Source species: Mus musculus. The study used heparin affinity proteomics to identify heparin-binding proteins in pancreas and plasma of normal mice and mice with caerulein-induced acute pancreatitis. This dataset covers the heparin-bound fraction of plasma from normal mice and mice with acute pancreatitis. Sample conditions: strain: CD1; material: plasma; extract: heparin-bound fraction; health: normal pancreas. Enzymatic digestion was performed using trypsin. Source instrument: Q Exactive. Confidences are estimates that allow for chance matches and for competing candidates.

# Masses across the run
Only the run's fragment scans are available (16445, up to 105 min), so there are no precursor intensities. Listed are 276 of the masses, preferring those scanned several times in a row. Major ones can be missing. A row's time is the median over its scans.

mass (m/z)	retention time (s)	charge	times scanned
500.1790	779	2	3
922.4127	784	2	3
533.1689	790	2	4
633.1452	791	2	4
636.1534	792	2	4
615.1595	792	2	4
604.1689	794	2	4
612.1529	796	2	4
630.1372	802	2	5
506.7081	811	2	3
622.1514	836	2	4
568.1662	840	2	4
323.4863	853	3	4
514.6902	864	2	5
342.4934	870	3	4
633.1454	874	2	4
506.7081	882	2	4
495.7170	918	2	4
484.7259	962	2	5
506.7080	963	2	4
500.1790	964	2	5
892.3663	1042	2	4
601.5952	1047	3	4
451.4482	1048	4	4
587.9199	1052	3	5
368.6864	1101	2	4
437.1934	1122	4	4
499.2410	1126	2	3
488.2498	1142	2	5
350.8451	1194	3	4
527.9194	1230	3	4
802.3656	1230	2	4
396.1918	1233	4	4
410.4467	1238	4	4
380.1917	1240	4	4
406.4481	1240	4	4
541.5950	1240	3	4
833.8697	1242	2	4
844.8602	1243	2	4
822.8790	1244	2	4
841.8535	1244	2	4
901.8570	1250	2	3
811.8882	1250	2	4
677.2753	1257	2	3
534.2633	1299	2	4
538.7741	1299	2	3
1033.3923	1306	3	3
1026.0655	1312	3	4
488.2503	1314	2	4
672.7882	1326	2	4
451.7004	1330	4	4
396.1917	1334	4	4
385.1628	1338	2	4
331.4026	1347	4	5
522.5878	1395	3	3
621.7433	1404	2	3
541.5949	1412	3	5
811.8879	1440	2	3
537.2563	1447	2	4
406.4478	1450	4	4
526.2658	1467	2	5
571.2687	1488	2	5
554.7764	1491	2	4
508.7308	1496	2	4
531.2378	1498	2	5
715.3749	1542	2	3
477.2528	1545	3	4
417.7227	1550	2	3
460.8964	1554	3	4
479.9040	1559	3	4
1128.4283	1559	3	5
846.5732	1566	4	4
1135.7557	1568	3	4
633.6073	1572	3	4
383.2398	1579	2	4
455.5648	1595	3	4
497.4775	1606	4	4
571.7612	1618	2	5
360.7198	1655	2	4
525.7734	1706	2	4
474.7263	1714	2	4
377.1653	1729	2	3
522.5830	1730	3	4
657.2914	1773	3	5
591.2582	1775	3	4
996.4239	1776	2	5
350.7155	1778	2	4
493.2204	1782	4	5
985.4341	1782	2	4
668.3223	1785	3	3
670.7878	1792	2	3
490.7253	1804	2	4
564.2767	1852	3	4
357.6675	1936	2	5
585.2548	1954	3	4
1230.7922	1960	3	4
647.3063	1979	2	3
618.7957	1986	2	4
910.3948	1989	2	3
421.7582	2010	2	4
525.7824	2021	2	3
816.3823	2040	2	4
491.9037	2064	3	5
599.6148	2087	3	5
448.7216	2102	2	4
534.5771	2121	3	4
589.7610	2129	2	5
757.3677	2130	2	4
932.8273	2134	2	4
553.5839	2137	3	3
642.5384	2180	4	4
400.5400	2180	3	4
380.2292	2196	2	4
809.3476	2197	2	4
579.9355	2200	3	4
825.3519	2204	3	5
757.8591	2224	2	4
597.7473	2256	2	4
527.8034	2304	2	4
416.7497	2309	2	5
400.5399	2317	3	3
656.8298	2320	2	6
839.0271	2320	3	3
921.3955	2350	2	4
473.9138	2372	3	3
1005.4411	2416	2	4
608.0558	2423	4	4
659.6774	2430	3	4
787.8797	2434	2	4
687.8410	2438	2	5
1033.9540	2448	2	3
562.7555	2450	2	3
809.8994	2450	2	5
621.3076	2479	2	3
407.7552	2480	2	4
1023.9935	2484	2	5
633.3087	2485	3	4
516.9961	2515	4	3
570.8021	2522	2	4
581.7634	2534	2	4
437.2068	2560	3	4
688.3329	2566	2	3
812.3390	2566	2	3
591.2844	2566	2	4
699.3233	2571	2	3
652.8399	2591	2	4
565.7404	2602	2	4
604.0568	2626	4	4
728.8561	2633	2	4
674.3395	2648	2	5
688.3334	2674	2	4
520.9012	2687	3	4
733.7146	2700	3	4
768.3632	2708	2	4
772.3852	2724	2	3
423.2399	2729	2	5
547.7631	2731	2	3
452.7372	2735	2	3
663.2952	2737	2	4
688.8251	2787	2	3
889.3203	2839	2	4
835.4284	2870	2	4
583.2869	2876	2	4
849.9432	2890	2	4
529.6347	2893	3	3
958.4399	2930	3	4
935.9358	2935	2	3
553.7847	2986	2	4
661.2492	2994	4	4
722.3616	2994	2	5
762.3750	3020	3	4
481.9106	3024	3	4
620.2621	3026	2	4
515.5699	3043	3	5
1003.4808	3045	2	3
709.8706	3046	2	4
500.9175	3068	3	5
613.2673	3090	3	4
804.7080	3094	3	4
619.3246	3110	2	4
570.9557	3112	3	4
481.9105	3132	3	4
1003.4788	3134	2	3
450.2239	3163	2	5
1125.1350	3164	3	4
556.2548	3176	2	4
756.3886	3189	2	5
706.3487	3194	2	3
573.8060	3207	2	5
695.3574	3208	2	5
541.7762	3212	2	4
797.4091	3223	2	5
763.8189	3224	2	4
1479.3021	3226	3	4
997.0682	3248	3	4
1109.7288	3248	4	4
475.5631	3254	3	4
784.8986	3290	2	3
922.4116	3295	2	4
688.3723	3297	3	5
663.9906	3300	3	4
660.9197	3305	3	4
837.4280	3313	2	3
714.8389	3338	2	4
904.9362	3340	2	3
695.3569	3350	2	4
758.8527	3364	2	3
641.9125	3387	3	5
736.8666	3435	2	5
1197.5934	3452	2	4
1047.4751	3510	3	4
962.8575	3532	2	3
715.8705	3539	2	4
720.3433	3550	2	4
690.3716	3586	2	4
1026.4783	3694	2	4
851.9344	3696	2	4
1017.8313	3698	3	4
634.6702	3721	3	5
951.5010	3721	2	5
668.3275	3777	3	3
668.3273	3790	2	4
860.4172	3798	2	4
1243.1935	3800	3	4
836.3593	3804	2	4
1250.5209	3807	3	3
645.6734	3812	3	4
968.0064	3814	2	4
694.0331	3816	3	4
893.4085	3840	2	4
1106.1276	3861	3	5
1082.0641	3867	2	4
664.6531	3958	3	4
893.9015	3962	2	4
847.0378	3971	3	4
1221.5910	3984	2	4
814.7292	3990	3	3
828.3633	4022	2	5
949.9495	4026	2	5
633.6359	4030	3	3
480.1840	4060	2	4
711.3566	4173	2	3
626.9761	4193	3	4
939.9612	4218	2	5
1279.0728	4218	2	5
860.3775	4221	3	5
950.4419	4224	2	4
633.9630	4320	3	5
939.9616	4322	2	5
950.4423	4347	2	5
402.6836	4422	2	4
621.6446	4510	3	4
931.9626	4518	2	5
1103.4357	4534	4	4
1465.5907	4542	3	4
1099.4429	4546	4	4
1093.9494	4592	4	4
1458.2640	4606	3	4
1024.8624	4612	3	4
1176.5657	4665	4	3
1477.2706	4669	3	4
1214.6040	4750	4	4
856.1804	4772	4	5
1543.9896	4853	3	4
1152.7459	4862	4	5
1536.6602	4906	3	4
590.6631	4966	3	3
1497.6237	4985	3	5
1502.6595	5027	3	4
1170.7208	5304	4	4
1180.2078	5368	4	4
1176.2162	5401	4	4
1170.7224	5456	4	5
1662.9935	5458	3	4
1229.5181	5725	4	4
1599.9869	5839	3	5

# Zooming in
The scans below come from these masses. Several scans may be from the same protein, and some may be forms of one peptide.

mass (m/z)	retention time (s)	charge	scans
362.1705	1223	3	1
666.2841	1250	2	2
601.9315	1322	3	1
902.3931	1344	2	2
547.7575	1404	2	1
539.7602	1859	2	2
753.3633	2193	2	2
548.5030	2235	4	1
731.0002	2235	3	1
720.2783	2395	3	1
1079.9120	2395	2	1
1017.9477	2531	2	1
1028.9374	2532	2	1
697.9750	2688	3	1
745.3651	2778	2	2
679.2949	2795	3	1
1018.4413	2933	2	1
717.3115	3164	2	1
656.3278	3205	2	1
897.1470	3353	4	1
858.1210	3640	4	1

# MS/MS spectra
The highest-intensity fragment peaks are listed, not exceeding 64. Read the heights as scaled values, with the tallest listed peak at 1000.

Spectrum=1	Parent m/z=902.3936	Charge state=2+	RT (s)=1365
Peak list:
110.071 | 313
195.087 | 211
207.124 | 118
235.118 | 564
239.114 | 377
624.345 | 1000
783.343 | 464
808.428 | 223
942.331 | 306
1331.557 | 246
Candidate peptides:
* THPHSC[Carbamidomethyl]C[Carbamidomethyl]HYPPSPAR	tentative, 60%
* something else	tentative, 40%
Interpreted peaks:
m/z 110.071: imm(H)
m/z 207.124: internal-HP-CO
m/z 235.118: internal-HP
m/z 239.114: b2
m/z 624.345: y6
m/z 783.343: y13++
m/z 1331.557: y11

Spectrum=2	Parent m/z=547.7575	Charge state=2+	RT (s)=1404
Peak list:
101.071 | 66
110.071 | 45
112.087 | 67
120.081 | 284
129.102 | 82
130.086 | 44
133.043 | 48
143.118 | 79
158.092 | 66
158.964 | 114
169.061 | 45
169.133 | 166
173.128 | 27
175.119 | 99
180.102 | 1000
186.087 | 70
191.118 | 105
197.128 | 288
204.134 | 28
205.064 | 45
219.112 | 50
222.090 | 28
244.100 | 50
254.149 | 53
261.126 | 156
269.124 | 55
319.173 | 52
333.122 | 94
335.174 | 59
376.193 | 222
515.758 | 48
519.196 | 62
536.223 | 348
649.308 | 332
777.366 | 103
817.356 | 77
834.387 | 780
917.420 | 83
Candidate peptides:
* LM[Oxidation]GQLC[Carbamidomethyl]GSGR	confident, 99%
Interpreted peaks:
m/z 101.071: imm(Q)
m/z 112.087: imm(R-NH3)
m/z 133.043: imm(C(cam))
m/z 158.092: y1-NH3
m/z 175.119: y1
m/z 186.087: internal-GQ
m/z 197.128: b2-CH4SO
m/z 205.064: internal-M[Oxidation]G
m/z 254.149: b3-CH4SO
m/z 261.126: b2
m/z 319.173: y3
m/z 333.122: internal-M[Oxidation]GQ
m/z 376.193: y4
m/z 515.758: precursor-CH4SO++
m/z 519.196: y5-NH3
m/z 536.223: y5
m/z 649.308: y6
m/z 777.366: y7
m/z 817.356: y8-NH3
m/z 834.387: y8
m/z 917.420: y9-CH4SO

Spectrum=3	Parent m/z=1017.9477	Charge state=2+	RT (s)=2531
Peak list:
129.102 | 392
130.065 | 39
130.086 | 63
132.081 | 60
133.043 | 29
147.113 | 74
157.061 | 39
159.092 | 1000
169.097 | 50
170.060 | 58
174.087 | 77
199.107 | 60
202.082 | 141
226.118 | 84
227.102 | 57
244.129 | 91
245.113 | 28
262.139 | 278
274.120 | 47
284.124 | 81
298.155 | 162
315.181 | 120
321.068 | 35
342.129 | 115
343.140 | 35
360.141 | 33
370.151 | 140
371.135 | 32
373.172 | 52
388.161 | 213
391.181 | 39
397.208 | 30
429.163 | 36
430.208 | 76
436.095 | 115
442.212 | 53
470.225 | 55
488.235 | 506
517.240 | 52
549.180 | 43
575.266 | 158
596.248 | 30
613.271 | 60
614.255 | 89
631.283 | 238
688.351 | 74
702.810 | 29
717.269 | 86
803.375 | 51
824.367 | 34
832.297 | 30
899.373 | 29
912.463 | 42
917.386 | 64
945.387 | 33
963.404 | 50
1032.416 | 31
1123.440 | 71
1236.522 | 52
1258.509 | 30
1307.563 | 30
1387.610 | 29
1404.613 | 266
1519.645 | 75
Candidate peptides:
* NSWKDPALC[Carbamidomethyl]C[Carbamidomethyl]DLSPEDK	confident, 99%
Interpreted peaks:
m/z 129.102: y1-H2O
m/z 130.086: y1-NH3
m/z 133.043: imm(C(cam))
m/z 147.113: y1
m/z 159.092: imm(W)
m/z 169.097: internal-PA
m/z 174.087: a2
m/z 199.107: internal-PE-CO
m/z 202.082: b2
m/z 227.102: internal-PE
m/z 244.129: y2-H2O
m/z 245.113: y2-NH3
m/z 262.139: y2
m/z 274.120: internal-SW
m/z 284.124: internal-DPA
m/z 315.181: internal-WK
m/z 321.068: internal-C[Carbamidomethyl]C[Carbamidomethyl]
m/z 342.129: internal-PED
m/z 370.151: b3-H2O
m/z 371.135: b3-NH3
m/z 373.172: y3-H2O
m/z 388.161: b3
m/z 391.181: y3
m/z 397.208: internal-DPAL
m/z 429.163: internal-SPED
m/z 430.208: internal-WKD
m/z 436.095: internal-C[Carbamidomethyl]C[Carbamidomethyl]D
m/z 442.212: internal-PALC[Carbamidomethyl]
m/z 470.225: y4-H2O
m/z 488.235: y4
m/z 517.240: internal-SWKD
m/z 549.180: internal-LC[Carbamidomethyl]C[Carbamidomethyl]D
m/z 575.266: y5
m/z 613.271: b5-H2O
m/z 614.255: b5-NH3
m/z 631.283: b5
m/z 688.351: y6
m/z 702.810: y12++
m/z 717.269: internal-PALC[Carbamidomethyl]C[Carbamidomethyl]D
m/z 803.375: y7
m/z 824.367: y14++
m/z 912.463: b8
m/z 963.404: y8
m/z 1123.440: y9
m/z 1236.522: y10
m/z 1307.563: y11
m/z 1404.613: y12
m/z 1519.645: y13

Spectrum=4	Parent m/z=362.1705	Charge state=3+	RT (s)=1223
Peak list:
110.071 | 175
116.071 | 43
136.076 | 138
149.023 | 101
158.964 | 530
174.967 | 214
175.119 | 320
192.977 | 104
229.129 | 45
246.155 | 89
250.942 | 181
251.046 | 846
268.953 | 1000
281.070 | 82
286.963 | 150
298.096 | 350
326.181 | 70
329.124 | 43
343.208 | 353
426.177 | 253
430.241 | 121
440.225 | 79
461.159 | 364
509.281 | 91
Candidate peptides:
* C[Carbamidomethyl]HYPPSPAR	confident, 99%
Interpreted peaks:
m/z 110.071: imm(H)
m/z 136.076: imm(Y)
m/z 175.119: y1
m/z 229.129: y2-NH3
m/z 246.155: y2
m/z 298.096: b2
m/z 326.181: y3-NH3
m/z 343.208: y3
m/z 430.241: y4
m/z 461.159: b3
m/z 509.281: y5-H2O

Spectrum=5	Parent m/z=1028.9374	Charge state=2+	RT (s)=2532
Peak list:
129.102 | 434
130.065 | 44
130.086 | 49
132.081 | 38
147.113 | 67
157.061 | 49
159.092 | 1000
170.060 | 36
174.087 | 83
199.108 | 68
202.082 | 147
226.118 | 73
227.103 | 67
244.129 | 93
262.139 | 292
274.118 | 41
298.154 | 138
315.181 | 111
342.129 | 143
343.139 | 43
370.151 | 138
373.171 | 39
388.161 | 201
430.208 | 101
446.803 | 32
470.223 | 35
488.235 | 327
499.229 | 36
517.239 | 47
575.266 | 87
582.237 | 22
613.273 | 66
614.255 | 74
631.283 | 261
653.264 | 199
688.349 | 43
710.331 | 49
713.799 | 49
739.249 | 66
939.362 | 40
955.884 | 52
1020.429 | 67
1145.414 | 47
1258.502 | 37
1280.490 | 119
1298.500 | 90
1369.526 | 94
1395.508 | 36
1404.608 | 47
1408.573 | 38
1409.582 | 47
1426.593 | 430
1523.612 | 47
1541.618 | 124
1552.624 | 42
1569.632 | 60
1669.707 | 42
Relative to scan 3, the neutral mass is about 21.98 Da heavier. Shared peaks include scan 3's b2, b3, b5, y1, y2, y4, y5 and y6. Moved by the same mass, divided by the ion's charge: that scan's y9 to 1145.414, y10 to 1258.502, y12 to 1426.593, y12++ to 713.799, y13 to 1541.618.
Candidate peptides:
* NSWKDPALC[Carbamidomethyl]C[Carbamidomethyl]DLSPEDK with a sodium ion in place of a proton (+21.982 Da); the site is not settled	fairly confident, 90%
Interpreted peaks:
m/z 129.102: y1-H2O
m/z 130.086: y1-NH3
m/z 147.113: y1
m/z 159.092: imm(W)
m/z 174.087: a2
m/z 199.108: internal-PE-CO
m/z 202.082: b2
m/z 227.103: internal-PE
m/z 244.129: y2-H2O
m/z 262.139: y2
m/z 274.118: internal-SW
m/z 315.181: internal-WK
m/z 342.129: internal-PED
m/z 370.151: b3-H2O
m/z 373.171: y3-H2O
m/z 388.161: b3
m/z 430.208: internal-WKD
m/z 470.223: y4-H2O
m/z 488.235: y4
m/z 499.229: b4-NH3
m/z 517.239: internal-SWKD
m/z 575.266: y5
m/z 613.273: b5-H2O
m/z 614.255: b5-NH3
m/z 631.283: b5
m/z 688.349: y6
m/z 710.331: b6-H2O
m/z 713.799: y12++
m/z 739.249: internal-PALC[Carbamidomethyl]C[Carbamidomethyl]D[Cation:Na]
m/z 955.884: b16++
m/z 1020.429: precursor-NH3++
m/z 1145.414: y9
m/z 1258.502: y10
m/z 1369.526: b11
m/z 1408.573: y12-H2O
m/z 1409.582: y12-H2O isotope
m/z 1426.593: y12
m/z 1523.612: y13-H2O
m/z 1541.618: y13
m/z 1552.624: b13-NH3
m/z 1569.632: b13
m/z 1669.707: y14

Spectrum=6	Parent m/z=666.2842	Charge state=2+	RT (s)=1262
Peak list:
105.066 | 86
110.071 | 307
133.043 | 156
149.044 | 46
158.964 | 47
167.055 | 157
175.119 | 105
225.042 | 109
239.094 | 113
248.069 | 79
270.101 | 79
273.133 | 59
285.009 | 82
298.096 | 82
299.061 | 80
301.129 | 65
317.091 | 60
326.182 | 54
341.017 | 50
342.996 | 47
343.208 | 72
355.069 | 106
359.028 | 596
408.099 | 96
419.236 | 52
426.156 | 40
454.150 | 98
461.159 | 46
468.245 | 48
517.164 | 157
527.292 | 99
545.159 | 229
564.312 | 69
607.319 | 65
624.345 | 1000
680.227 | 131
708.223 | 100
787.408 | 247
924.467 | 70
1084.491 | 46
Against scan 4, this peptide measures about 247.06 Da heavier. Shared peaks include scan 4's y1 and y3. Moved by the same mass: scan 4's b2 to 545.159 (b4 here), b3 to 708.223 (b5 here).
Candidate peptides:
* SC[Carbamidomethyl]C[Carbamidomethyl]HYPPSPAR	confident, 99%
Interpreted peaks:
m/z 110.071: imm(H)
m/z 133.043: imm(C(cam))
m/z 175.119: y1
m/z 248.069: b2
m/z 270.101: internal-C[Carbamidomethyl]H-CO
m/z 273.133: internal-HY-CO
m/z 298.096: internal-C[Carbamidomethyl]H
m/z 301.129: internal-HY
m/z 326.182: y3-NH3
m/z 343.208: y3
m/z 408.099: b3
m/z 461.159: internal-C[Carbamidomethyl]HY
m/z 517.164: a4
m/z 527.292: y5
m/z 545.159: b4
m/z 607.319: y6-NH3
m/z 624.345: y6
m/z 680.227: a5
m/z 708.223: b5
m/z 787.408: y7
m/z 924.467: y8
m/z 1084.491: y9

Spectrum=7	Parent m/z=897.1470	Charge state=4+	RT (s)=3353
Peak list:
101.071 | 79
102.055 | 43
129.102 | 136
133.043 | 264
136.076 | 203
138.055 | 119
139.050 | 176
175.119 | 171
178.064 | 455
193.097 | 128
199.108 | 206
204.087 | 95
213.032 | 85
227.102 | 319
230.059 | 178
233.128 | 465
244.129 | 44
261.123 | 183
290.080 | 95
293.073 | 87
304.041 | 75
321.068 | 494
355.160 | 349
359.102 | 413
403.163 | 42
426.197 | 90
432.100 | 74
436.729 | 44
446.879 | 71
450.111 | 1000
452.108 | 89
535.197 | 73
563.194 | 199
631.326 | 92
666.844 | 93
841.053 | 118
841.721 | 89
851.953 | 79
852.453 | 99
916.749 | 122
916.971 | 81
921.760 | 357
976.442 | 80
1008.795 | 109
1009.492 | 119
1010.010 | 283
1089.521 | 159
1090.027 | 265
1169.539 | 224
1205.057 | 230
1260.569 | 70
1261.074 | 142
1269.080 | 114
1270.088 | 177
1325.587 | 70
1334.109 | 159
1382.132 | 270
Candidate peptides:
* C[Carbamidomethyl]C[Carbamidomethyl]ELPYPEQAC[Carbamidomethyl]C[Carbamidomethyl]GEEEKLAFIENLC[Carbamidomethyl]GPRR	confident, 99%
Interpreted peaks:
m/z 101.071: imm(Q)
m/z 102.055: imm(E)
m/z 133.043: a1
m/z 136.076: imm(Y)
m/z 175.119: y1
m/z 199.108: internal-PE-CO
m/z 227.102: internal-PE
m/z 233.128: internal-PY-CO
m/z 261.123: internal-PY
m/z 290.080: internal-C[Carbamidomethyl]E
m/z 293.073: a2
m/z 321.068: b2
m/z 355.160: internal-PEQ
m/z 403.163: internal-C[Carbamidomethyl]EL
m/z 426.197: internal-PEQA
m/z 432.100: b3-H2O
m/z 436.729: y7++
m/z 450.111: b3
m/z 535.197: a4
m/z 563.194: b4
m/z 631.326: y10++
m/z 666.844: y11++
m/z 851.953: y14++
m/z 852.453: y14++ isotope
m/z 921.760: y23+++
m/z 1089.521: y18++
m/z 1090.027: y18++ isotope
m/z 1169.539: y19++
m/z 1205.057: y20++
m/z 1260.569: y21-NH3++
m/z 1261.074: y21-NH3++ isotope
m/z 1269.080: y21++
m/z 1382.132: y23++

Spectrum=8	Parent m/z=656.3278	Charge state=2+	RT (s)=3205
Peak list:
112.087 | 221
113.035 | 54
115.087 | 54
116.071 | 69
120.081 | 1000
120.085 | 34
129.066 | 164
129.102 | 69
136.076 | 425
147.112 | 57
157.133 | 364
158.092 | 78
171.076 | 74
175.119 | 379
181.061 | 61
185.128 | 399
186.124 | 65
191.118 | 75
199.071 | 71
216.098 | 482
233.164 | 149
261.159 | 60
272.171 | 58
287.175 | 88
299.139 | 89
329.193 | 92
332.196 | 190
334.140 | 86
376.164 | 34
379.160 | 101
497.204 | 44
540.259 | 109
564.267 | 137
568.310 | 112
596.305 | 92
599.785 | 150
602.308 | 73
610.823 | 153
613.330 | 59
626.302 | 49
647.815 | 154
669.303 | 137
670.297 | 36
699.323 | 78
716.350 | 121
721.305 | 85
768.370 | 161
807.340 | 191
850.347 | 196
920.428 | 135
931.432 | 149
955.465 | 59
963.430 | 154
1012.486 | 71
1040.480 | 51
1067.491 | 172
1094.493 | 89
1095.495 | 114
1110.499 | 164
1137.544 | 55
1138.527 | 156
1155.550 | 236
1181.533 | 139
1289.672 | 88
Candidate peptides:
* LAFIENLC[Carbamidomethyl]GPR, carrying a sodium ion in place of a proton (+21.982 Da) at an undetermined site	fairly confident, 90%
Interpreted peaks:
m/z 112.087: imm(R-NH3)
m/z 120.081: imm(F)
m/z 157.133: a2
m/z 158.092: y1-NH3
m/z 175.119: y1
m/z 185.128: b2
m/z 233.164: internal-FI-CO
m/z 261.159: internal-FI
m/z 272.171: y2
m/z 329.193: y3
m/z 332.196: b3
m/z 379.160: internal-IE[Cation:Na]N
m/z 564.267: y9++
m/z 568.310: a5
m/z 596.305: b5
m/z 599.785: y10++
m/z 602.308: y5
m/z 647.815: precursor-NH3++
m/z 699.323: y6-NH3
m/z 716.350: y6
m/z 850.347: y7-NH3
m/z 963.430: y8-NH3
m/z 1012.486: a9
m/z 1040.480: b9
m/z 1110.499: y9-NH3
m/z 1137.544: b10
m/z 1181.533: y10-NH3

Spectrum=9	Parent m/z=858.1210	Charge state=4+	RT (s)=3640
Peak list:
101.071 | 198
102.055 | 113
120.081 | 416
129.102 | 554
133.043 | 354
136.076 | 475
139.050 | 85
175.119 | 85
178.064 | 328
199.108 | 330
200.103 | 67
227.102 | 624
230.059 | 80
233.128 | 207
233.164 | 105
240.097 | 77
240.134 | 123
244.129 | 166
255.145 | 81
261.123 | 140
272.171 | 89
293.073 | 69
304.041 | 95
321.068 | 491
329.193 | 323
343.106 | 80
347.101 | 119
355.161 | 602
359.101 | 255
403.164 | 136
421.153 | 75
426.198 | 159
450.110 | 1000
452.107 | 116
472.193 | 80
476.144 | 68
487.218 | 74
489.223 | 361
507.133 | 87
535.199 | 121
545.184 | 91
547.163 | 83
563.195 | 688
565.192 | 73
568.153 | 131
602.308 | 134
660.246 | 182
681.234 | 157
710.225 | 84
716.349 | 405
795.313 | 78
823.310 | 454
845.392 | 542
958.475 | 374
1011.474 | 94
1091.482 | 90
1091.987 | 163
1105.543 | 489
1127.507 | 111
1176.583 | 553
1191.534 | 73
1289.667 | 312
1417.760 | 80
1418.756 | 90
Relative to scan 7, the neutral mass is about 156.10 Da lighter. Shared peaks include that scan's b2, b3, b4 and y1. Moved by the same mass, divided by the ion's charge: that scan's y18++ to 1011.474 (y17++ here), y19++ to 1091.482 (y18++ here).
Candidate peptides:
* C[Carbamidomethyl]C[Carbamidomethyl]ELPYPEQAC[Carbamidomethyl]C[Carbamidomethyl]GEEEKLAFIENLC[Carbamidomethyl]GPR	confident, 99%
Interpreted peaks:
m/z 101.071: imm(Q)
m/z 102.055: imm(E)
m/z 120.081: imm(F)
m/z 133.043: a1
m/z 136.076: imm(Y)
m/z 175.119: y1
m/z 199.108: internal-PE-CO
m/z 200.103: internal-QA
m/z 227.102: internal-PE
m/z 233.128: internal-PY-CO
m/z 255.145: y2-NH3
m/z 261.123: internal-PY
m/z 272.171: y2
m/z 293.073: a2
m/z 321.068: b2
m/z 329.193: y3
m/z 347.101: internal-C[Carbamidomethyl]GE
m/z 355.161: internal-PEQ
m/z 403.164: internal-C[Carbamidomethyl]EL
m/z 426.198: internal-PEQA
m/z 450.110: b3
m/z 472.193: y4-NH3
m/z 476.144: internal-C[Carbamidomethyl]GEE
m/z 487.218: internal-PYPE
m/z 489.223: y4
m/z 507.133: internal-C[Carbamidomethyl]C[Carbamidomethyl]GE
m/z 535.199: a4
m/z 545.184: b4-H2O
m/z 563.195: b4
m/z 602.308: y5
m/z 660.246: b5
m/z 716.349: y6
m/z 795.313: a6
m/z 823.310: b6
m/z 845.392: y7
m/z 958.475: y8
m/z 1011.474: y17++
m/z 1091.482: y18++
m/z 1091.987: y18++ isotope
m/z 1105.543: y9
m/z 1176.583: y10
m/z 1289.667: y11
m/z 1417.760: y12
m/z 1418.756: y12 isotope

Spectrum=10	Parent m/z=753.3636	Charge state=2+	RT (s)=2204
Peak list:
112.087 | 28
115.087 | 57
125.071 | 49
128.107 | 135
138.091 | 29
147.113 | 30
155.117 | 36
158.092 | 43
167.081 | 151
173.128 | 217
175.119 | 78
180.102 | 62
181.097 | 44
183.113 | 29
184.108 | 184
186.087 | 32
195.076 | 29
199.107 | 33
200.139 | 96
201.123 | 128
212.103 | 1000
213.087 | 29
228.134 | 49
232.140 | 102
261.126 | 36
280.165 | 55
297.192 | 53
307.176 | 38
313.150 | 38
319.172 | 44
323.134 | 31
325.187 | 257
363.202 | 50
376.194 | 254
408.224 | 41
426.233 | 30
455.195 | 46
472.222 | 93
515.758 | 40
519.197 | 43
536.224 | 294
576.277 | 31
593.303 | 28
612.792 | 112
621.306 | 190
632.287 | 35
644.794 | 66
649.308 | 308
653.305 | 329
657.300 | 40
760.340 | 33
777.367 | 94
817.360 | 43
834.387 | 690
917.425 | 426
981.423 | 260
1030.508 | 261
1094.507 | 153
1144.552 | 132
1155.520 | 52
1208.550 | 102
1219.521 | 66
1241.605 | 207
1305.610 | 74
Against scan 2, the neutral mass is about 411.21 Da heavier. The peaks in common include that scan's y1, y3, y4, y5, y6, y7 and y8.
Candidate peptides:
* VTPNLM[Oxidation]GQLC[Carbamidomethyl]GSGR	confident, 99%
Interpreted peaks:
m/z 112.087: imm(R-NH3)
m/z 158.092: y1-NH3
m/z 173.128: a2
m/z 175.119: y1
m/z 181.097: internal-TP-H2O
m/z 183.113: b2-H2O
m/z 184.108: internal-PN-CO
m/z 186.087: internal-GQ
m/z 199.107: internal-TP
m/z 200.139: internal-NL-CO
m/z 201.123: b2
m/z 212.103: internal-PN
m/z 228.134: internal-NL
m/z 232.140: y2
m/z 261.126: internal-LM[Oxidation]
m/z 280.165: b3-H2O
m/z 313.150: internal-TPN
m/z 319.172: y3
m/z 325.187: internal-PNL
m/z 376.194: y4
m/z 426.233: internal-TPNL
m/z 472.222: internal-PNLM[Oxidation]
m/z 519.197: y5-NH3
m/z 536.224: y5
m/z 621.306: y12-CH4SO++
m/z 632.287: y6-NH3
m/z 644.794: y12-NH3++
m/z 649.308: y6
m/z 653.305: y12++
m/z 657.300: internal-PNLM[Oxidation]GQ
m/z 760.340: y7-NH3
m/z 777.367: y7
m/z 817.360: y8-NH3
m/z 834.387: y8
m/z 917.425: y9-CH4SO
m/z 981.423: y9
m/z 1030.508: y10-CH4SO
m/z 1094.507: y10
m/z 1144.552: y11-CH4SO
m/z 1208.550: y11
m/z 1241.605: y12-CH4SO
m/z 1305.610: y12

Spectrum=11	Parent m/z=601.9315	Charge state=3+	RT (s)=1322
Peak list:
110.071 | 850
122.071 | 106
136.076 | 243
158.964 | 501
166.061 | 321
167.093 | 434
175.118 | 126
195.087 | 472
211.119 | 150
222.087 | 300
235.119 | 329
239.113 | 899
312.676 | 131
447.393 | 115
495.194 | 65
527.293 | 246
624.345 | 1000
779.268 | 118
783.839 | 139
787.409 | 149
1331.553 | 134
Against scan 6, the neutral mass is about 472.22 Da heavier. Shared peaks include scan 6's y1, y5, y6 and y7.
Candidate peptides:
* THPHSC[Carbamidomethyl]C[Carbamidomethyl]HYPPSPAR	fairly confident, 90%
Interpreted peaks:
m/z 110.071: imm(H)
m/z 136.076: imm(Y)
m/z 175.118: y1
m/z 211.119: a2
m/z 235.119: internal-HP
m/z 239.113: b2
m/z 312.676: y6++
m/z 527.293: y5
m/z 624.345: y6
m/z 779.268: internal-PHSC[Carbamidomethyl]C[Carbamidomethyl]H
m/z 787.409: y7
m/z 1331.553: y11

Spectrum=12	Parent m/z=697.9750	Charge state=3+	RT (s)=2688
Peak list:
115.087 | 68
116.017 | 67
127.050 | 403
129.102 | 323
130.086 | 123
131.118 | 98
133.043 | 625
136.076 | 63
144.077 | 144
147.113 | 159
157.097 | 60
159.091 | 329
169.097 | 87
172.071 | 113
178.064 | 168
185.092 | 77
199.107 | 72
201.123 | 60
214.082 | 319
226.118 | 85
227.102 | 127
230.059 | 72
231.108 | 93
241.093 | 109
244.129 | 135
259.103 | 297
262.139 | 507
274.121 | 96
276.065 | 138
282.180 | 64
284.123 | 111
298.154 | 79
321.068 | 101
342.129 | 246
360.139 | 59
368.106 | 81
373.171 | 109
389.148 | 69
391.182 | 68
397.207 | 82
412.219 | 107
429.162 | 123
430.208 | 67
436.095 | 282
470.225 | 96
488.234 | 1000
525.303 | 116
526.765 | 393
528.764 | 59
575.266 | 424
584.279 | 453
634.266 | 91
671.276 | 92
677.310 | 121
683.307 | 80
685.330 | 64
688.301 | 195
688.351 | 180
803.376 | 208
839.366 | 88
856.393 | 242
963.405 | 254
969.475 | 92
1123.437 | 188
Compared with scan 3, this peptide measures about 57.02 Da heavier. The peaks in common include scan 3's y2, y3, y4, y5, y6, y7, y8 and y9. Shifted by that mass: scan 3's b2 to 259.103, b5 to 688.301, b8 to 969.475.
Candidate peptides:
* [Carbamidomethyl]-NSWKDPALC[Carbamidomethyl]C[Carbamidomethyl]DLSPEDK	fairly confident, 90%
Interpreted peaks:
m/z 129.102: y1-H2O
m/z 130.086: y1-NH3
m/z 133.043: imm(C(cam))
m/z 144.077: a1
m/z 147.113: y1
m/z 157.097: internal-SP-CO
m/z 159.091: imm(W)
m/z 169.097: internal-PA
m/z 172.071: b1
m/z 185.092: internal-SP
m/z 199.107: internal-PE-CO
m/z 201.123: internal-LS
m/z 227.102: internal-PE
m/z 231.108: a2
m/z 241.093: b2-H2O
m/z 244.129: y2-H2O
m/z 259.103: b2
m/z 262.139: y2
m/z 274.121: internal-SW
m/z 276.065: internal-C[Carbamidomethyl]D
m/z 282.180: internal-PAL
m/z 284.123: internal-DPA
m/z 321.068: internal-C[Carbamidomethyl]C[Carbamidomethyl]
m/z 342.129: internal-PED
m/z 373.171: y3-H2O
m/z 389.148: internal-C[Carbamidomethyl]DL
m/z 391.182: y3
m/z 397.207: internal-DPAL
m/z 412.219: internal-KDPA
m/z 429.162: internal-SPED
m/z 430.208: internal-WKD
m/z 436.095: internal-C[Carbamidomethyl]C[Carbamidomethyl]D
m/z 470.225: y4-H2O
m/z 488.234: y4
m/z 575.266: y5
m/z 671.276: b5-NH3
m/z 688.301: b5
m/z 688.351: y6
m/z 803.376: y7
m/z 839.366: b7-NH3
m/z 856.393: b7
m/z 963.405: y8
m/z 969.475: b8
m/z 1123.437: y9

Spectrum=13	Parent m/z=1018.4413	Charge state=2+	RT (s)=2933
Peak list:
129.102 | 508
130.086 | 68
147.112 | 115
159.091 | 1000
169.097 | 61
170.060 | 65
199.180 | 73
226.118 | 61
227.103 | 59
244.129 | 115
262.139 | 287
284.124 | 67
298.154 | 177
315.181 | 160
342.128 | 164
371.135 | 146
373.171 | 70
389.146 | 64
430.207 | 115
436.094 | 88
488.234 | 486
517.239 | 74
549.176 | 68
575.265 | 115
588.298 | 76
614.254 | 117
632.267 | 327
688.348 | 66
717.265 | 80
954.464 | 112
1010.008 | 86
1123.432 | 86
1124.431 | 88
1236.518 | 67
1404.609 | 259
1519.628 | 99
Against scan 3, the neutral mass is about 0.99 Da heavier. Shared peaks include that scan's y2, y4, y5, y6, y9, y10, y12 and y13. Shifted by that mass: that scan's b3 to 389.146, b5 to 632.267.
Candidate peptides:
* N[Deamidated]SWKDPALC[Carbamidomethyl]C[Carbamidomethyl]DLSPEDK	confident, 98%
Interpreted peaks:
m/z 129.102: y1-H2O
m/z 130.086: y1-NH3
m/z 147.112: y1
m/z 159.091: imm(W)
m/z 169.097: internal-PA
m/z 227.103: internal-PE
m/z 244.129: y2-H2O
m/z 262.139: y2
m/z 284.124: internal-DPA
m/z 315.181: internal-WK
m/z 342.128: internal-PED
m/z 371.135: b3-H2O
m/z 373.171: y3-H2O
m/z 389.146: b3
m/z 430.207: internal-WKD
m/z 436.094: internal-C[Carbamidomethyl]C[Carbamidomethyl]D
m/z 488.234: y4
m/z 517.239: b4
m/z 549.176: internal-LC[Carbamidomethyl]C[Carbamidomethyl]D
m/z 575.265: y5
m/z 614.254: b5-H2O
m/z 632.267: b5
m/z 688.348: y6
m/z 717.265: internal-PALC[Carbamidomethyl]C[Carbamidomethyl]D
m/z 1123.432: y9
m/z 1124.431: y9 isotope
m/z 1236.518: y10
m/z 1404.609: y12
m/z 1519.628: y13

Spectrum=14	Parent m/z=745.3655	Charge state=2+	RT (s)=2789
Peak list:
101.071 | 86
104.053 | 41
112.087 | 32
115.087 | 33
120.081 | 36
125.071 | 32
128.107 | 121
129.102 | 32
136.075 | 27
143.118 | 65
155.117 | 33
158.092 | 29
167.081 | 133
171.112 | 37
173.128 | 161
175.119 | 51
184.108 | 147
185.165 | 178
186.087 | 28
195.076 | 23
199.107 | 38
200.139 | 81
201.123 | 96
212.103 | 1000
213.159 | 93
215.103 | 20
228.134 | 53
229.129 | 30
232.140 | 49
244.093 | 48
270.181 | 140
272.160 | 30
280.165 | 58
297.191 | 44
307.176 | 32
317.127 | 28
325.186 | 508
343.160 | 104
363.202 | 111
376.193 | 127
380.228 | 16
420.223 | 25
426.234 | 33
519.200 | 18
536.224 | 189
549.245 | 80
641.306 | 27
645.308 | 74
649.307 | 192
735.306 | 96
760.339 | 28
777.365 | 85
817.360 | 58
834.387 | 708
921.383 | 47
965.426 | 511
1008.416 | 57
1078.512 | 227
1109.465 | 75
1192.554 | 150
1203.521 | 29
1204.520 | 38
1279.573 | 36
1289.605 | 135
Against scan 10, this peptide measures about 16.00 Da lighter. Recurring here: scan 10's b2, y1, y2, y4, y5, y6, y7 and y8. Shifted by that mass, divided by the ion's charge: scan 10's y9 to 965.426, y10 to 1078.512, y11 to 1192.554, y12 to 1289.605, y12++ to 645.308.
Candidate peptides:
* VTPNLMGQLC[Carbamidomethyl]GSGR	confident, 99%
Interpreted peaks:
m/z 101.071: imm(Q)
m/z 104.053: imm(M)
m/z 112.087: imm(R-NH3)
m/z 158.092: y1-NH3
m/z 171.112: internal-TP-CO
m/z 173.128: a2
m/z 175.119: y1
m/z 184.108: internal-PN-CO
m/z 186.087: internal-GQ
m/z 199.107: internal-TP
m/z 200.139: internal-NL-CO
m/z 201.123: b2
m/z 212.103: internal-PN
m/z 228.134: internal-NL
m/z 232.140: y2
m/z 270.181: a3
m/z 280.165: b3-H2O
m/z 317.127: internal-MGQ
m/z 325.186: internal-PNL
m/z 376.193: y4
m/z 426.234: internal-TPNL
m/z 519.200: y5-NH3
m/z 536.224: y5
m/z 641.306: internal-PNLMGQ
m/z 645.308: y12++
m/z 649.307: y6
m/z 760.339: y7-NH3
m/z 777.365: y7
m/z 817.360: y8-NH3
m/z 834.387: y8
m/z 965.426: y9
m/z 1078.512: y10
m/z 1192.554: y11
m/z 1289.605: y12

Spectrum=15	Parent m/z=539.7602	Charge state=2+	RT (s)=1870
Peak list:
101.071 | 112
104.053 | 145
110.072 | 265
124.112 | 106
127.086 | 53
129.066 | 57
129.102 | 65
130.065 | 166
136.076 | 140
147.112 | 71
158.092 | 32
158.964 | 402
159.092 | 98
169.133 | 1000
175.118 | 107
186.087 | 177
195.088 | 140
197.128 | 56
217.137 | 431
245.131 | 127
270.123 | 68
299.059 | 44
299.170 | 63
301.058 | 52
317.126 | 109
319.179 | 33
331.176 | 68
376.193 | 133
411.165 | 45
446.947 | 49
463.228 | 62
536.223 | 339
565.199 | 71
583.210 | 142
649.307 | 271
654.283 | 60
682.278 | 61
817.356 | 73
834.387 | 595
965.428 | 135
Compared with scan 2, the neutral mass is about 15.99 Da lighter. Recurring here: scan 2's y1, y4, y5, y6 and y8. Moved by the same mass: that scan's b2 to 245.131.
Candidate peptides:
* LMGQLC[Carbamidomethyl]GSGR	confident, 99%
Interpreted peaks:
m/z 101.071: imm(Q)
m/z 104.053: imm(M)
m/z 158.092: y1-NH3
m/z 175.118: y1
m/z 217.137: a2
m/z 245.131: b2
m/z 299.170: internal-GQL
m/z 317.126: internal-MGQ
m/z 376.193: y4
m/z 536.223: y5
m/z 649.307: y6
m/z 817.356: y8-NH3
m/z 834.387: y8
m/z 965.428: y9

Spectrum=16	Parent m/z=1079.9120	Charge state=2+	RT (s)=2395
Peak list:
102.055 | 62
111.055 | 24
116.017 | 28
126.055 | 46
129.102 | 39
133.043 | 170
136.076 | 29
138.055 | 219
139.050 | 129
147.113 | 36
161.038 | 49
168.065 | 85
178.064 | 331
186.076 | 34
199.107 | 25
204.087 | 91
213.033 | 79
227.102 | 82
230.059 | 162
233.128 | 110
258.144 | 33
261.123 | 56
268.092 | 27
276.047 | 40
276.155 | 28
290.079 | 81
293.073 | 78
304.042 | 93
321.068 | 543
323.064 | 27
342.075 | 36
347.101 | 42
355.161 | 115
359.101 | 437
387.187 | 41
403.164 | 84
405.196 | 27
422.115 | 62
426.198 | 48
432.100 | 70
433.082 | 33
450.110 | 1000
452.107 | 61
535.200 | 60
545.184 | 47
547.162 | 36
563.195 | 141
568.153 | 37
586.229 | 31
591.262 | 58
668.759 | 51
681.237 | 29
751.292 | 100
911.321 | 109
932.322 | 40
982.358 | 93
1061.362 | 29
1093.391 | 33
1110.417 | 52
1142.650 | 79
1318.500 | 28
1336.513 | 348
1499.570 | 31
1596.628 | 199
Against scan 9, the neutral mass is about 1270.65 Da lighter. Recurring here: scan 9's b2, b3 and b4. Moved by the same mass: scan 9's y12 to 147.113 (y1 here).
Candidate peptides:
* C[Carbamidomethyl]C[Carbamidomethyl]ELPYPEQAC[Carbamidomethyl]C[Carbamidomethyl]GEEEK	confident, 99%
Interpreted peaks:
m/z 102.055: imm(E)
m/z 129.102: y1-H2O
m/z 133.043: a1
m/z 136.076: imm(Y)
m/z 147.113: y1
m/z 199.107: internal-PE-CO
m/z 227.102: internal-PE
m/z 233.128: internal-PY-CO
m/z 258.144: y2-H2O
m/z 261.123: internal-PY
m/z 276.155: y2
m/z 290.079: internal-C[Carbamidomethyl]E
m/z 293.073: a2
m/z 321.068: b2
m/z 347.101: internal-C[Carbamidomethyl]GE
m/z 355.161: internal-PEQ
m/z 387.187: y3-H2O
m/z 403.164: internal-C[Carbamidomethyl]EL
m/z 405.196: y3
m/z 422.115: a3
m/z 426.198: internal-PEQA
m/z 432.100: b3-H2O
m/z 450.110: b3
m/z 535.200: a4
m/z 545.184: b4-H2O
m/z 563.195: b4
m/z 586.229: internal-PEQAC[Carbamidomethyl]
m/z 591.262: y5
m/z 668.759: y11++
m/z 751.292: y6
m/z 911.321: y7
m/z 982.358: y8
m/z 1093.391: y9-NH3
m/z 1110.417: y9
m/z 1318.500: y11-H2O
m/z 1336.513: y11
m/z 1499.570: y12
m/z 1596.628: y13

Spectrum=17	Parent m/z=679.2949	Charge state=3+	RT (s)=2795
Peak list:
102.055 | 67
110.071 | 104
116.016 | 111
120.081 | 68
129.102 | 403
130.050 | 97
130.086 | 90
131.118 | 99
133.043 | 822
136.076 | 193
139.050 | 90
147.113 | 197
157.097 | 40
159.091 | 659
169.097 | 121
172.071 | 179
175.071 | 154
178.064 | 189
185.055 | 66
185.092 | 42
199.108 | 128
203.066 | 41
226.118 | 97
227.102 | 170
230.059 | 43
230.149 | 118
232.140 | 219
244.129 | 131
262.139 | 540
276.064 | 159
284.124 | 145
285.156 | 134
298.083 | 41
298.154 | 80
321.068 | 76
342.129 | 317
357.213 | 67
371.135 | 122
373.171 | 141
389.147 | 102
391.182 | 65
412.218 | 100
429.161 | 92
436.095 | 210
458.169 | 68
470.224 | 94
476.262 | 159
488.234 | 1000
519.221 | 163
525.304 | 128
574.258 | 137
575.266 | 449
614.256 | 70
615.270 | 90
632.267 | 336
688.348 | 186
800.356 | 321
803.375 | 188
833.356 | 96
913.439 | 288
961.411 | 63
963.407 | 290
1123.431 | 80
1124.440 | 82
The same neutral mass as scan 13, in a different charge state, but 2 min earlier. Recurring here: that scan's b3, b5, y1, y2, y4, y5, y6 and y9.
Candidate peptides:
* N[Deamidated]SWKDPALC[Carbamidomethyl]C[Carbamidomethyl]DLSPEDK	confident, 98%
Interpreted peaks:
m/z 102.055: imm(E)
m/z 129.102: y1-H2O
m/z 130.086: y1-NH3
m/z 133.043: imm(C(cam))
m/z 147.113: y1
m/z 157.097: internal-SP-CO
m/z 159.091: imm(W)
m/z 169.097: internal-PA
m/z 175.071: a2
m/z 185.055: b2-H2O
m/z 185.092: internal-SP
m/z 199.108: internal-PE-CO
m/z 203.066: b2
m/z 227.102: internal-PE
m/z 244.129: y2-H2O
m/z 262.139: y2
m/z 276.064: internal-C[Carbamidomethyl]D
m/z 284.124: internal-DPA
m/z 321.068: internal-C[Carbamidomethyl]C[Carbamidomethyl]
m/z 342.129: internal-PED
m/z 371.135: b3-H2O
m/z 373.171: y3-H2O
m/z 389.147: b3
m/z 391.182: y3
m/z 412.218: internal-KDPA
m/z 429.161: internal-SPED
m/z 436.095: internal-C[Carbamidomethyl]C[Carbamidomethyl]D
m/z 470.224: y4-H2O
m/z 488.234: y4
m/z 575.266: y5
m/z 614.256: b5-H2O
m/z 632.267: b5
m/z 688.348: y6
m/z 800.356: b7
m/z 803.375: y7
m/z 913.439: b8
m/z 963.407: y8
m/z 1123.431: y9
m/z 1124.440: y9 isotope

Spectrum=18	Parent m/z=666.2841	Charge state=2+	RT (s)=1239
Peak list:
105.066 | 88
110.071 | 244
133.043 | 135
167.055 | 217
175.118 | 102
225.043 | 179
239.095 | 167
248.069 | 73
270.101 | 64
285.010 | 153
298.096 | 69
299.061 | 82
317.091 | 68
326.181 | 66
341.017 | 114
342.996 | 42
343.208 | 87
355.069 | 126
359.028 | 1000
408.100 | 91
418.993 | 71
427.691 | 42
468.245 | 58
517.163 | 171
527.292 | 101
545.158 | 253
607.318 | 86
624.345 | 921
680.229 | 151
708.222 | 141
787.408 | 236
The same precursor as scan 6 and at about the same time. The peaks in common include that scan's b3, b4, b5, y1, y3, y5, y6 and y7.
Candidate peptides:
* SC[Carbamidomethyl]C[Carbamidomethyl]HYPPSPAR	confident, 99%
Interpreted peaks:
m/z 110.071: imm(H)
m/z 133.043: imm(C(cam))
m/z 175.118: y1
m/z 248.069: b2
m/z 270.101: internal-C[Carbamidomethyl]H-CO
m/z 298.096: internal-C[Carbamidomethyl]H
m/z 326.181: y3-NH3
m/z 343.208: y3
m/z 408.100: b3
m/z 517.163: a4
m/z 527.292: y5
m/z 545.158: b4
m/z 607.318: y6-NH3
m/z 624.345: y6
m/z 680.229: a5
m/z 708.222: b5
m/z 787.408: y7

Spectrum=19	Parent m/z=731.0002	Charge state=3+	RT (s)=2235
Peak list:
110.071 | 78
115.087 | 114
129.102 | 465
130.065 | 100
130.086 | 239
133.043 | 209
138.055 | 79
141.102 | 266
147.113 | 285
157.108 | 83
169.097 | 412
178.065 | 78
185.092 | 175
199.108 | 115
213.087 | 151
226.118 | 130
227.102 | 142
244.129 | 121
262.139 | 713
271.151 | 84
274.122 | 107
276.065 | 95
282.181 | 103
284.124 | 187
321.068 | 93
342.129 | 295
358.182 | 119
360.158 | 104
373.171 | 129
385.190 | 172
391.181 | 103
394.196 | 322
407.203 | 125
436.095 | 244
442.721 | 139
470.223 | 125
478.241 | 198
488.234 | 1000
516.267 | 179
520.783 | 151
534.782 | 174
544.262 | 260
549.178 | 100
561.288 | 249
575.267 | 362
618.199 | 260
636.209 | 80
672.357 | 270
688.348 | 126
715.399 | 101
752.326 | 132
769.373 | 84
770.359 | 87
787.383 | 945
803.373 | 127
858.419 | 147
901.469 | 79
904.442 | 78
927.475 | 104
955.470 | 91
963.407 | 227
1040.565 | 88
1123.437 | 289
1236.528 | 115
Compared with scan 12, this peptide measures about 99.08 Da heavier. Recurring here: that scan's y2, y3, y4, y5, y6, y7, y8 and y9. Shifted by that mass: that scan's b1 to 271.151 (b2 here), b2 to 358.182 (b3 here), b5 to 787.383 (b6 here), b7 to 955.470 (b8 here).
Candidate peptides:
* RNSWKDPALC[Carbamidomethyl]C[Carbamidomethyl]DLSPEDK	confident, 99%
Interpreted peaks:
m/z 129.102: y1-H2O
m/z 130.086: y1-NH3
m/z 133.043: imm(C(cam))
m/z 141.102: internal-PA-CO
m/z 147.113: y1
m/z 169.097: internal-PA
m/z 185.092: internal-SP
m/z 199.108: internal-PE-CO
m/z 213.087: internal-DP
m/z 227.102: internal-PE
m/z 244.129: y2-H2O
m/z 262.139: y2
m/z 271.151: b2
m/z 274.122: internal-LC[Carbamidomethyl]
m/z 276.065: internal-C[Carbamidomethyl]D
m/z 282.181: internal-PAL
m/z 284.124: internal-DPA
m/z 321.068: internal-C[Carbamidomethyl]C[Carbamidomethyl]
m/z 342.129: internal-PED
m/z 358.182: b3
m/z 373.171: y3-H2O
m/z 385.190: b6-H2O++
m/z 391.181: y3
m/z 394.196: b6++
m/z 436.095: internal-C[Carbamidomethyl]C[Carbamidomethyl]D
m/z 442.721: b7++
m/z 470.223: y4-H2O
m/z 478.241: b8++
m/z 488.234: y4
m/z 516.267: a4
m/z 534.782: b9++
m/z 544.262: b4
m/z 549.178: internal-LC[Carbamidomethyl]C[Carbamidomethyl]D
m/z 575.267: y5
m/z 672.357: b5
m/z 688.348: y6
m/z 752.326: b12++
m/z 769.373: b6-H2O
m/z 770.359: b6-NH3
m/z 787.383: b6
m/z 803.373: y7
m/z 927.475: a8
m/z 955.470: b8
m/z 963.407: y8
m/z 1123.437: y9
m/z 1236.528: y10

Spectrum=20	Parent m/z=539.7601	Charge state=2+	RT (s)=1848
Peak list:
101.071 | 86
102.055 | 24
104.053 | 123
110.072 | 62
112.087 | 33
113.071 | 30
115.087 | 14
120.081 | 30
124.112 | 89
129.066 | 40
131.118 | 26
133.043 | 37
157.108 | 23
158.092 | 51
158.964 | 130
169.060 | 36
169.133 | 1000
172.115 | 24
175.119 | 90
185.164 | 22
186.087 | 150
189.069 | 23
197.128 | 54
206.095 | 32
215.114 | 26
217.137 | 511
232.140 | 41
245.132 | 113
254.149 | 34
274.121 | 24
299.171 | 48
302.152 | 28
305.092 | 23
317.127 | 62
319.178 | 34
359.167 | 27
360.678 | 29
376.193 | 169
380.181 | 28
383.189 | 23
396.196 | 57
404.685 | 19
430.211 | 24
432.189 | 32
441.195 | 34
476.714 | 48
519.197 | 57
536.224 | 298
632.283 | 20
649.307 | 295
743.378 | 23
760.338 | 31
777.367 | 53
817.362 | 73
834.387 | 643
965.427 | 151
Same precursor as scan 15 and at about the same time. Shared peaks include scan 15's b2, y1, y4, y5, y6, y8 and y9.
Candidate peptides:
* LMGQLC[Carbamidomethyl]GSGR	confident, 99%
Interpreted peaks:
m/z 101.071: imm(Q)
m/z 104.053: imm(M)
m/z 112.087: imm(R-NH3)
m/z 133.043: imm(C(cam))
m/z 157.108: y1-H2O
m/z 158.092: y1-NH3
m/z 175.119: y1
m/z 186.087: internal-GQ
m/z 189.069: internal-MG
m/z 215.114: y2-NH3
m/z 217.137: a2
m/z 232.140: y2
m/z 245.132: b2
m/z 274.121: internal-LC[Carbamidomethyl]
m/z 299.171: internal-GQL
m/z 302.152: b3
m/z 305.092: internal-C[Carbamidomethyl]GS
m/z 317.127: internal-MGQ
m/z 359.167: y4-NH3
m/z 376.193: y4
m/z 380.181: y7-H2O++
m/z 430.211: b4
m/z 519.197: y5-NH3
m/z 536.224: y5
m/z 632.283: y6-NH3
m/z 649.307: y6
m/z 777.367: y7
m/z 817.362: y8-NH3
m/z 834.387: y8
m/z 965.427: y9

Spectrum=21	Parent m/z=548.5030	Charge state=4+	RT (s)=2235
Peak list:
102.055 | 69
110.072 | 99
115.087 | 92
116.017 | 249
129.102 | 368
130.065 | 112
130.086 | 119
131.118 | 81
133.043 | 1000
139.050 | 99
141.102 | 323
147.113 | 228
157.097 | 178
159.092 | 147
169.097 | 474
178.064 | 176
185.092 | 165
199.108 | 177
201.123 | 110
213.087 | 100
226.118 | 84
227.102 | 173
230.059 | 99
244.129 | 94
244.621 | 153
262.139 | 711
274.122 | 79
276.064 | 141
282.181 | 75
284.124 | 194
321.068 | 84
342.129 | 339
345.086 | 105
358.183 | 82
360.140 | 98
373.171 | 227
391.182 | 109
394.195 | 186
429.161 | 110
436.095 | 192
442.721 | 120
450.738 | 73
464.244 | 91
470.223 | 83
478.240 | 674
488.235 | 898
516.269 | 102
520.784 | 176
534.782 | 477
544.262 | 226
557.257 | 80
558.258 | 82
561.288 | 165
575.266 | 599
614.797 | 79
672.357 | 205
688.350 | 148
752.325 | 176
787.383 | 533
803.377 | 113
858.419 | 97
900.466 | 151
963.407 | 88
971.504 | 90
The same neutral mass as scan 19, in a different charge state and at about the same time. Shared peaks include that scan's y1, y2, y3, y4, y5, y6, y7 and y8.
Candidate peptides:
* RNSWKDPALC[Carbamidomethyl]C[Carbamidomethyl]DLSPEDK	confident, 99%
Interpreted peaks:
m/z 102.055: imm(E)
m/z 129.102: y1-H2O
m/z 130.086: y1-NH3
m/z 133.043: imm(C(cam))
m/z 141.102: internal-PA-CO
m/z 147.113: y1
m/z 157.097: internal-SP-CO
m/z 159.092: imm(W)
m/z 169.097: internal-PA
m/z 185.092: internal-SP
m/z 199.108: internal-PE-CO
m/z 201.123: internal-LS
m/z 213.087: internal-DP
m/z 227.102: internal-PE
m/z 244.129: y2-H2O
m/z 244.621: y4++
m/z 262.139: y2
m/z 274.122: internal-LC[Carbamidomethyl]
m/z 276.064: internal-C[Carbamidomethyl]D
m/z 282.181: internal-PAL
m/z 284.124: internal-DPA
m/z 321.068: internal-C[Carbamidomethyl]C[Carbamidomethyl]
m/z 342.129: internal-PED
m/z 358.183: b3
m/z 373.171: y3-H2O
m/z 391.182: y3
m/z 394.195: b6++
m/z 429.161: internal-SPED
m/z 436.095: internal-C[Carbamidomethyl]C[Carbamidomethyl]D
m/z 442.721: b7++
m/z 470.223: y4-H2O
m/z 478.240: b8++
m/z 488.235: y4
m/z 516.269: a4
m/z 534.782: b9++
m/z 544.262: b4
m/z 557.257: y5-H2O
m/z 575.266: y5
m/z 614.797: b10++
m/z 672.357: b5
m/z 688.350: y6
m/z 752.325: b12++
m/z 787.383: b6
m/z 803.377: y7
m/z 963.407: y8

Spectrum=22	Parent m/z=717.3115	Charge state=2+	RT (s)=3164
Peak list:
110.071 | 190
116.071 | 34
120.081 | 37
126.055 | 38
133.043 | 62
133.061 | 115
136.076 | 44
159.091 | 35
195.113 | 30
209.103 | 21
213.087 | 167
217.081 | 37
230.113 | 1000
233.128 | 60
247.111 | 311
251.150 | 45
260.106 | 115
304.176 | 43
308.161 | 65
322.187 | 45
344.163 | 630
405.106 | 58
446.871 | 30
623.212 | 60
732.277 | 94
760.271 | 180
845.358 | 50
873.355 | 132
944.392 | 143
Candidate peptides:
* DEC[Carbamidomethyl]FAHLAPYPN	confident, 99%
Interpreted peaks:
m/z 110.071: imm(H)
m/z 120.081: imm(F)
m/z 133.043: imm(C(cam))
m/z 133.061: y1
m/z 136.076: imm(Y)
m/z 209.103: internal-AH
m/z 213.087: y2-NH3
m/z 217.081: a2
m/z 230.113: y2
m/z 251.150: internal-HL
m/z 322.187: internal-AHL
m/z 405.106: b3
m/z 623.212: b5
m/z 732.277: a6
m/z 760.271: b6
m/z 845.358: a7
m/z 873.355: b7
m/z 944.392: b8

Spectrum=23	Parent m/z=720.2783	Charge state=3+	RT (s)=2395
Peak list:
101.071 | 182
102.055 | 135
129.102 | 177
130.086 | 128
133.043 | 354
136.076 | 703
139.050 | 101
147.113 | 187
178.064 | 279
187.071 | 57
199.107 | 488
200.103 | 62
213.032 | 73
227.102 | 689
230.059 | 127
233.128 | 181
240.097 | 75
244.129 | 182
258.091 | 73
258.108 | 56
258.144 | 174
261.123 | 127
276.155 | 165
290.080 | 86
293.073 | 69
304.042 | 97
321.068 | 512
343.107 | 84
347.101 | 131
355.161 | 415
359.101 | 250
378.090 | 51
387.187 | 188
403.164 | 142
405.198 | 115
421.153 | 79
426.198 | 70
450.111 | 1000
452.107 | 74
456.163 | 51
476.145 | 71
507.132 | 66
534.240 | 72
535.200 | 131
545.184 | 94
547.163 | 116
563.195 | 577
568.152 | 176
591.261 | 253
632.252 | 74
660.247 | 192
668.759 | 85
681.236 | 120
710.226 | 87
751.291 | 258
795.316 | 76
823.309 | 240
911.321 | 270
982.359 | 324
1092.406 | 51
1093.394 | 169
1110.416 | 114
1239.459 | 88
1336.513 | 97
Same neutral mass as scan 16, at another charge and at about the same time. Recurring here: that scan's y3, y5, y6, y7, y8, y9, y11 and y11++.
Candidate peptides:
* C[Carbamidomethyl]C[Carbamidomethyl]ELPYPEQAC[Carbamidomethyl]C[Carbamidomethyl]GEEEK	confident, 99%
Interpreted peaks:
m/z 101.071: imm(Q)
m/z 102.055: imm(E)
m/z 129.102: y1-H2O
m/z 130.086: y1-NH3
m/z 133.043: a1
m/z 136.076: imm(Y)
m/z 147.113: y1
m/z 187.071: internal-GE
m/z 199.107: internal-PE-CO
m/z 200.103: internal-QA
m/z 227.102: internal-PE
m/z 233.128: internal-PY-CO
m/z 240.097: internal-EQ-H2O
m/z 258.108: internal-EQ
m/z 258.144: y2-H2O
m/z 261.123: internal-PY
m/z 276.155: y2
m/z 290.080: internal-C[Carbamidomethyl]E
m/z 293.073: a2
m/z 321.068: b2
m/z 347.101: internal-C[Carbamidomethyl]GE
m/z 355.161: internal-PEQ
m/z 378.090: internal-C[Carbamidomethyl]C[Carbamidomethyl]G
m/z 387.187: y3-H2O
m/z 403.164: internal-C[Carbamidomethyl]EL
m/z 405.198: y3
m/z 426.198: internal-PEQA
m/z 450.111: b3
m/z 456.163: y7++
m/z 476.145: internal-C[Carbamidomethyl]GEE
m/z 507.132: internal-C[Carbamidomethyl]C[Carbamidomethyl]GE
m/z 534.240: y4
m/z 535.200: a4
m/z 545.184: b4-H2O
m/z 563.195: b4
m/z 591.261: y5
m/z 632.252: a5
m/z 660.247: b5
m/z 668.759: y11++
m/z 751.291: y6
m/z 795.316: a6
m/z 823.309: b6
m/z 911.321: y7
m/z 982.359: y8
m/z 1092.406: y9-H2O
m/z 1093.394: y9-NH3
m/z 1110.416: y9
m/z 1239.459: y10
m/z 1336.513: y11

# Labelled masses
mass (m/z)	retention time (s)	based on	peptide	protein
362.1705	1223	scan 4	C[Carbamidomethyl]HYPPSPAR	Ecm1
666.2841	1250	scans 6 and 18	SC[Carbamidomethyl]C[Carbamidomethyl]HYPPSPAR	Ecm1
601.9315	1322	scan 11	THPHSC[Carbamidomethyl]C[Carbamidomethyl]HYPPSPAR	Ecm1
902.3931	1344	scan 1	THPHSC[Carbamidomethyl]C[Carbamidomethyl]HYPPSPAR (uncertain)	Ecm1, if the peptide is right
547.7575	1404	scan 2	LM[Oxidation]GQLC[Carbamidomethyl]GSGR	Ecm1
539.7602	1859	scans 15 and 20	LMGQLC[Carbamidomethyl]GSGR	Ecm1
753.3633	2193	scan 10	VTPNLM[Oxidation]GQLC[Carbamidomethyl]GSGR	Ecm1
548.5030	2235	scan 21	RNSWKDPALC[Carbamidomethyl]C[Carbamidomethyl]DLSPEDK	Ecm1
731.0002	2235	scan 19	RNSWKDPALC[Carbamidomethyl]C[Carbamidomethyl]DLSPEDK	Ecm1
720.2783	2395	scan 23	C[Carbamidomethyl]C[Carbamidomethyl]ELPYPEQAC[Carbamidomethyl]C[Carbamidomethyl]GEEEK	Ecm1
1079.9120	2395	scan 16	C[Carbamidomethyl]C[Carbamidomethyl]ELPYPEQAC[Carbamidomethyl]C[Carbamidomethyl]GEEEK	Ecm1
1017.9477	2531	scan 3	NSWKDPALC[Carbamidomethyl]C[Carbamidomethyl]DLSPEDK	Ecm1
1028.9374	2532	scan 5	NSWKDPALC[Carbamidomethyl]C[Carbamidomethyl]DLSPEDK with a sodium ion in place of a proton (+21.982 Da); the site is not settled	Ecm1
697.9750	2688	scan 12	[Carbamidomethyl]-NSWKDPALC[Carbamidomethyl]C[Carbamidomethyl]DLSPEDK	Ecm1
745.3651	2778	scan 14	VTPNLMGQLC[Carbamidomethyl]GSGR	Ecm1
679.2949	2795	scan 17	N[Deamidated]SWKDPALC[Carbamidomethyl]C[Carbamidomethyl]DLSPEDK	Ecm1
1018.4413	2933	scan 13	N[Deamidated]SWKDPALC[Carbamidomethyl]C[Carbamidomethyl]DLSPEDK	Ecm1
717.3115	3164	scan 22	DEC[Carbamidomethyl]FAHLAPYPN	Ecm1
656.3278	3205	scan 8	LAFIENLC[Carbamidomethyl]GPR + a sodium ion in place of a proton (+21.982 Da) (site open)	Ecm1
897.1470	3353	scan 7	C[Carbamidomethyl]C[Carbamidomethyl]ELPYPEQAC[Carbamidomethyl]C[Carbamidomethyl]GEEEKLAFIENLC[Carbamidomethyl]GPRR	Ecm1
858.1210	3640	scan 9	C[Carbamidomethyl]C[Carbamidomethyl]ELPYPEQAC[Carbamidomethyl]C[Carbamidomethyl]GEEEKLAFIENLC[Carbamidomethyl]GPR	Ecm1

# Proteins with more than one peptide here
- Scans 2, 3, 4, 5, 6, 7, 8, 9, 10, 11, 12, 13, 14, 15, 16, 17, 18, 19, 20, 21, 22 and 23: 12 peptides of Extracellular matrix protein 1 (Ecm1, Q61508). These scans cover residues 397-423, 436-449 and 468-513 of its 559 residues. Scan 1 may belong here too.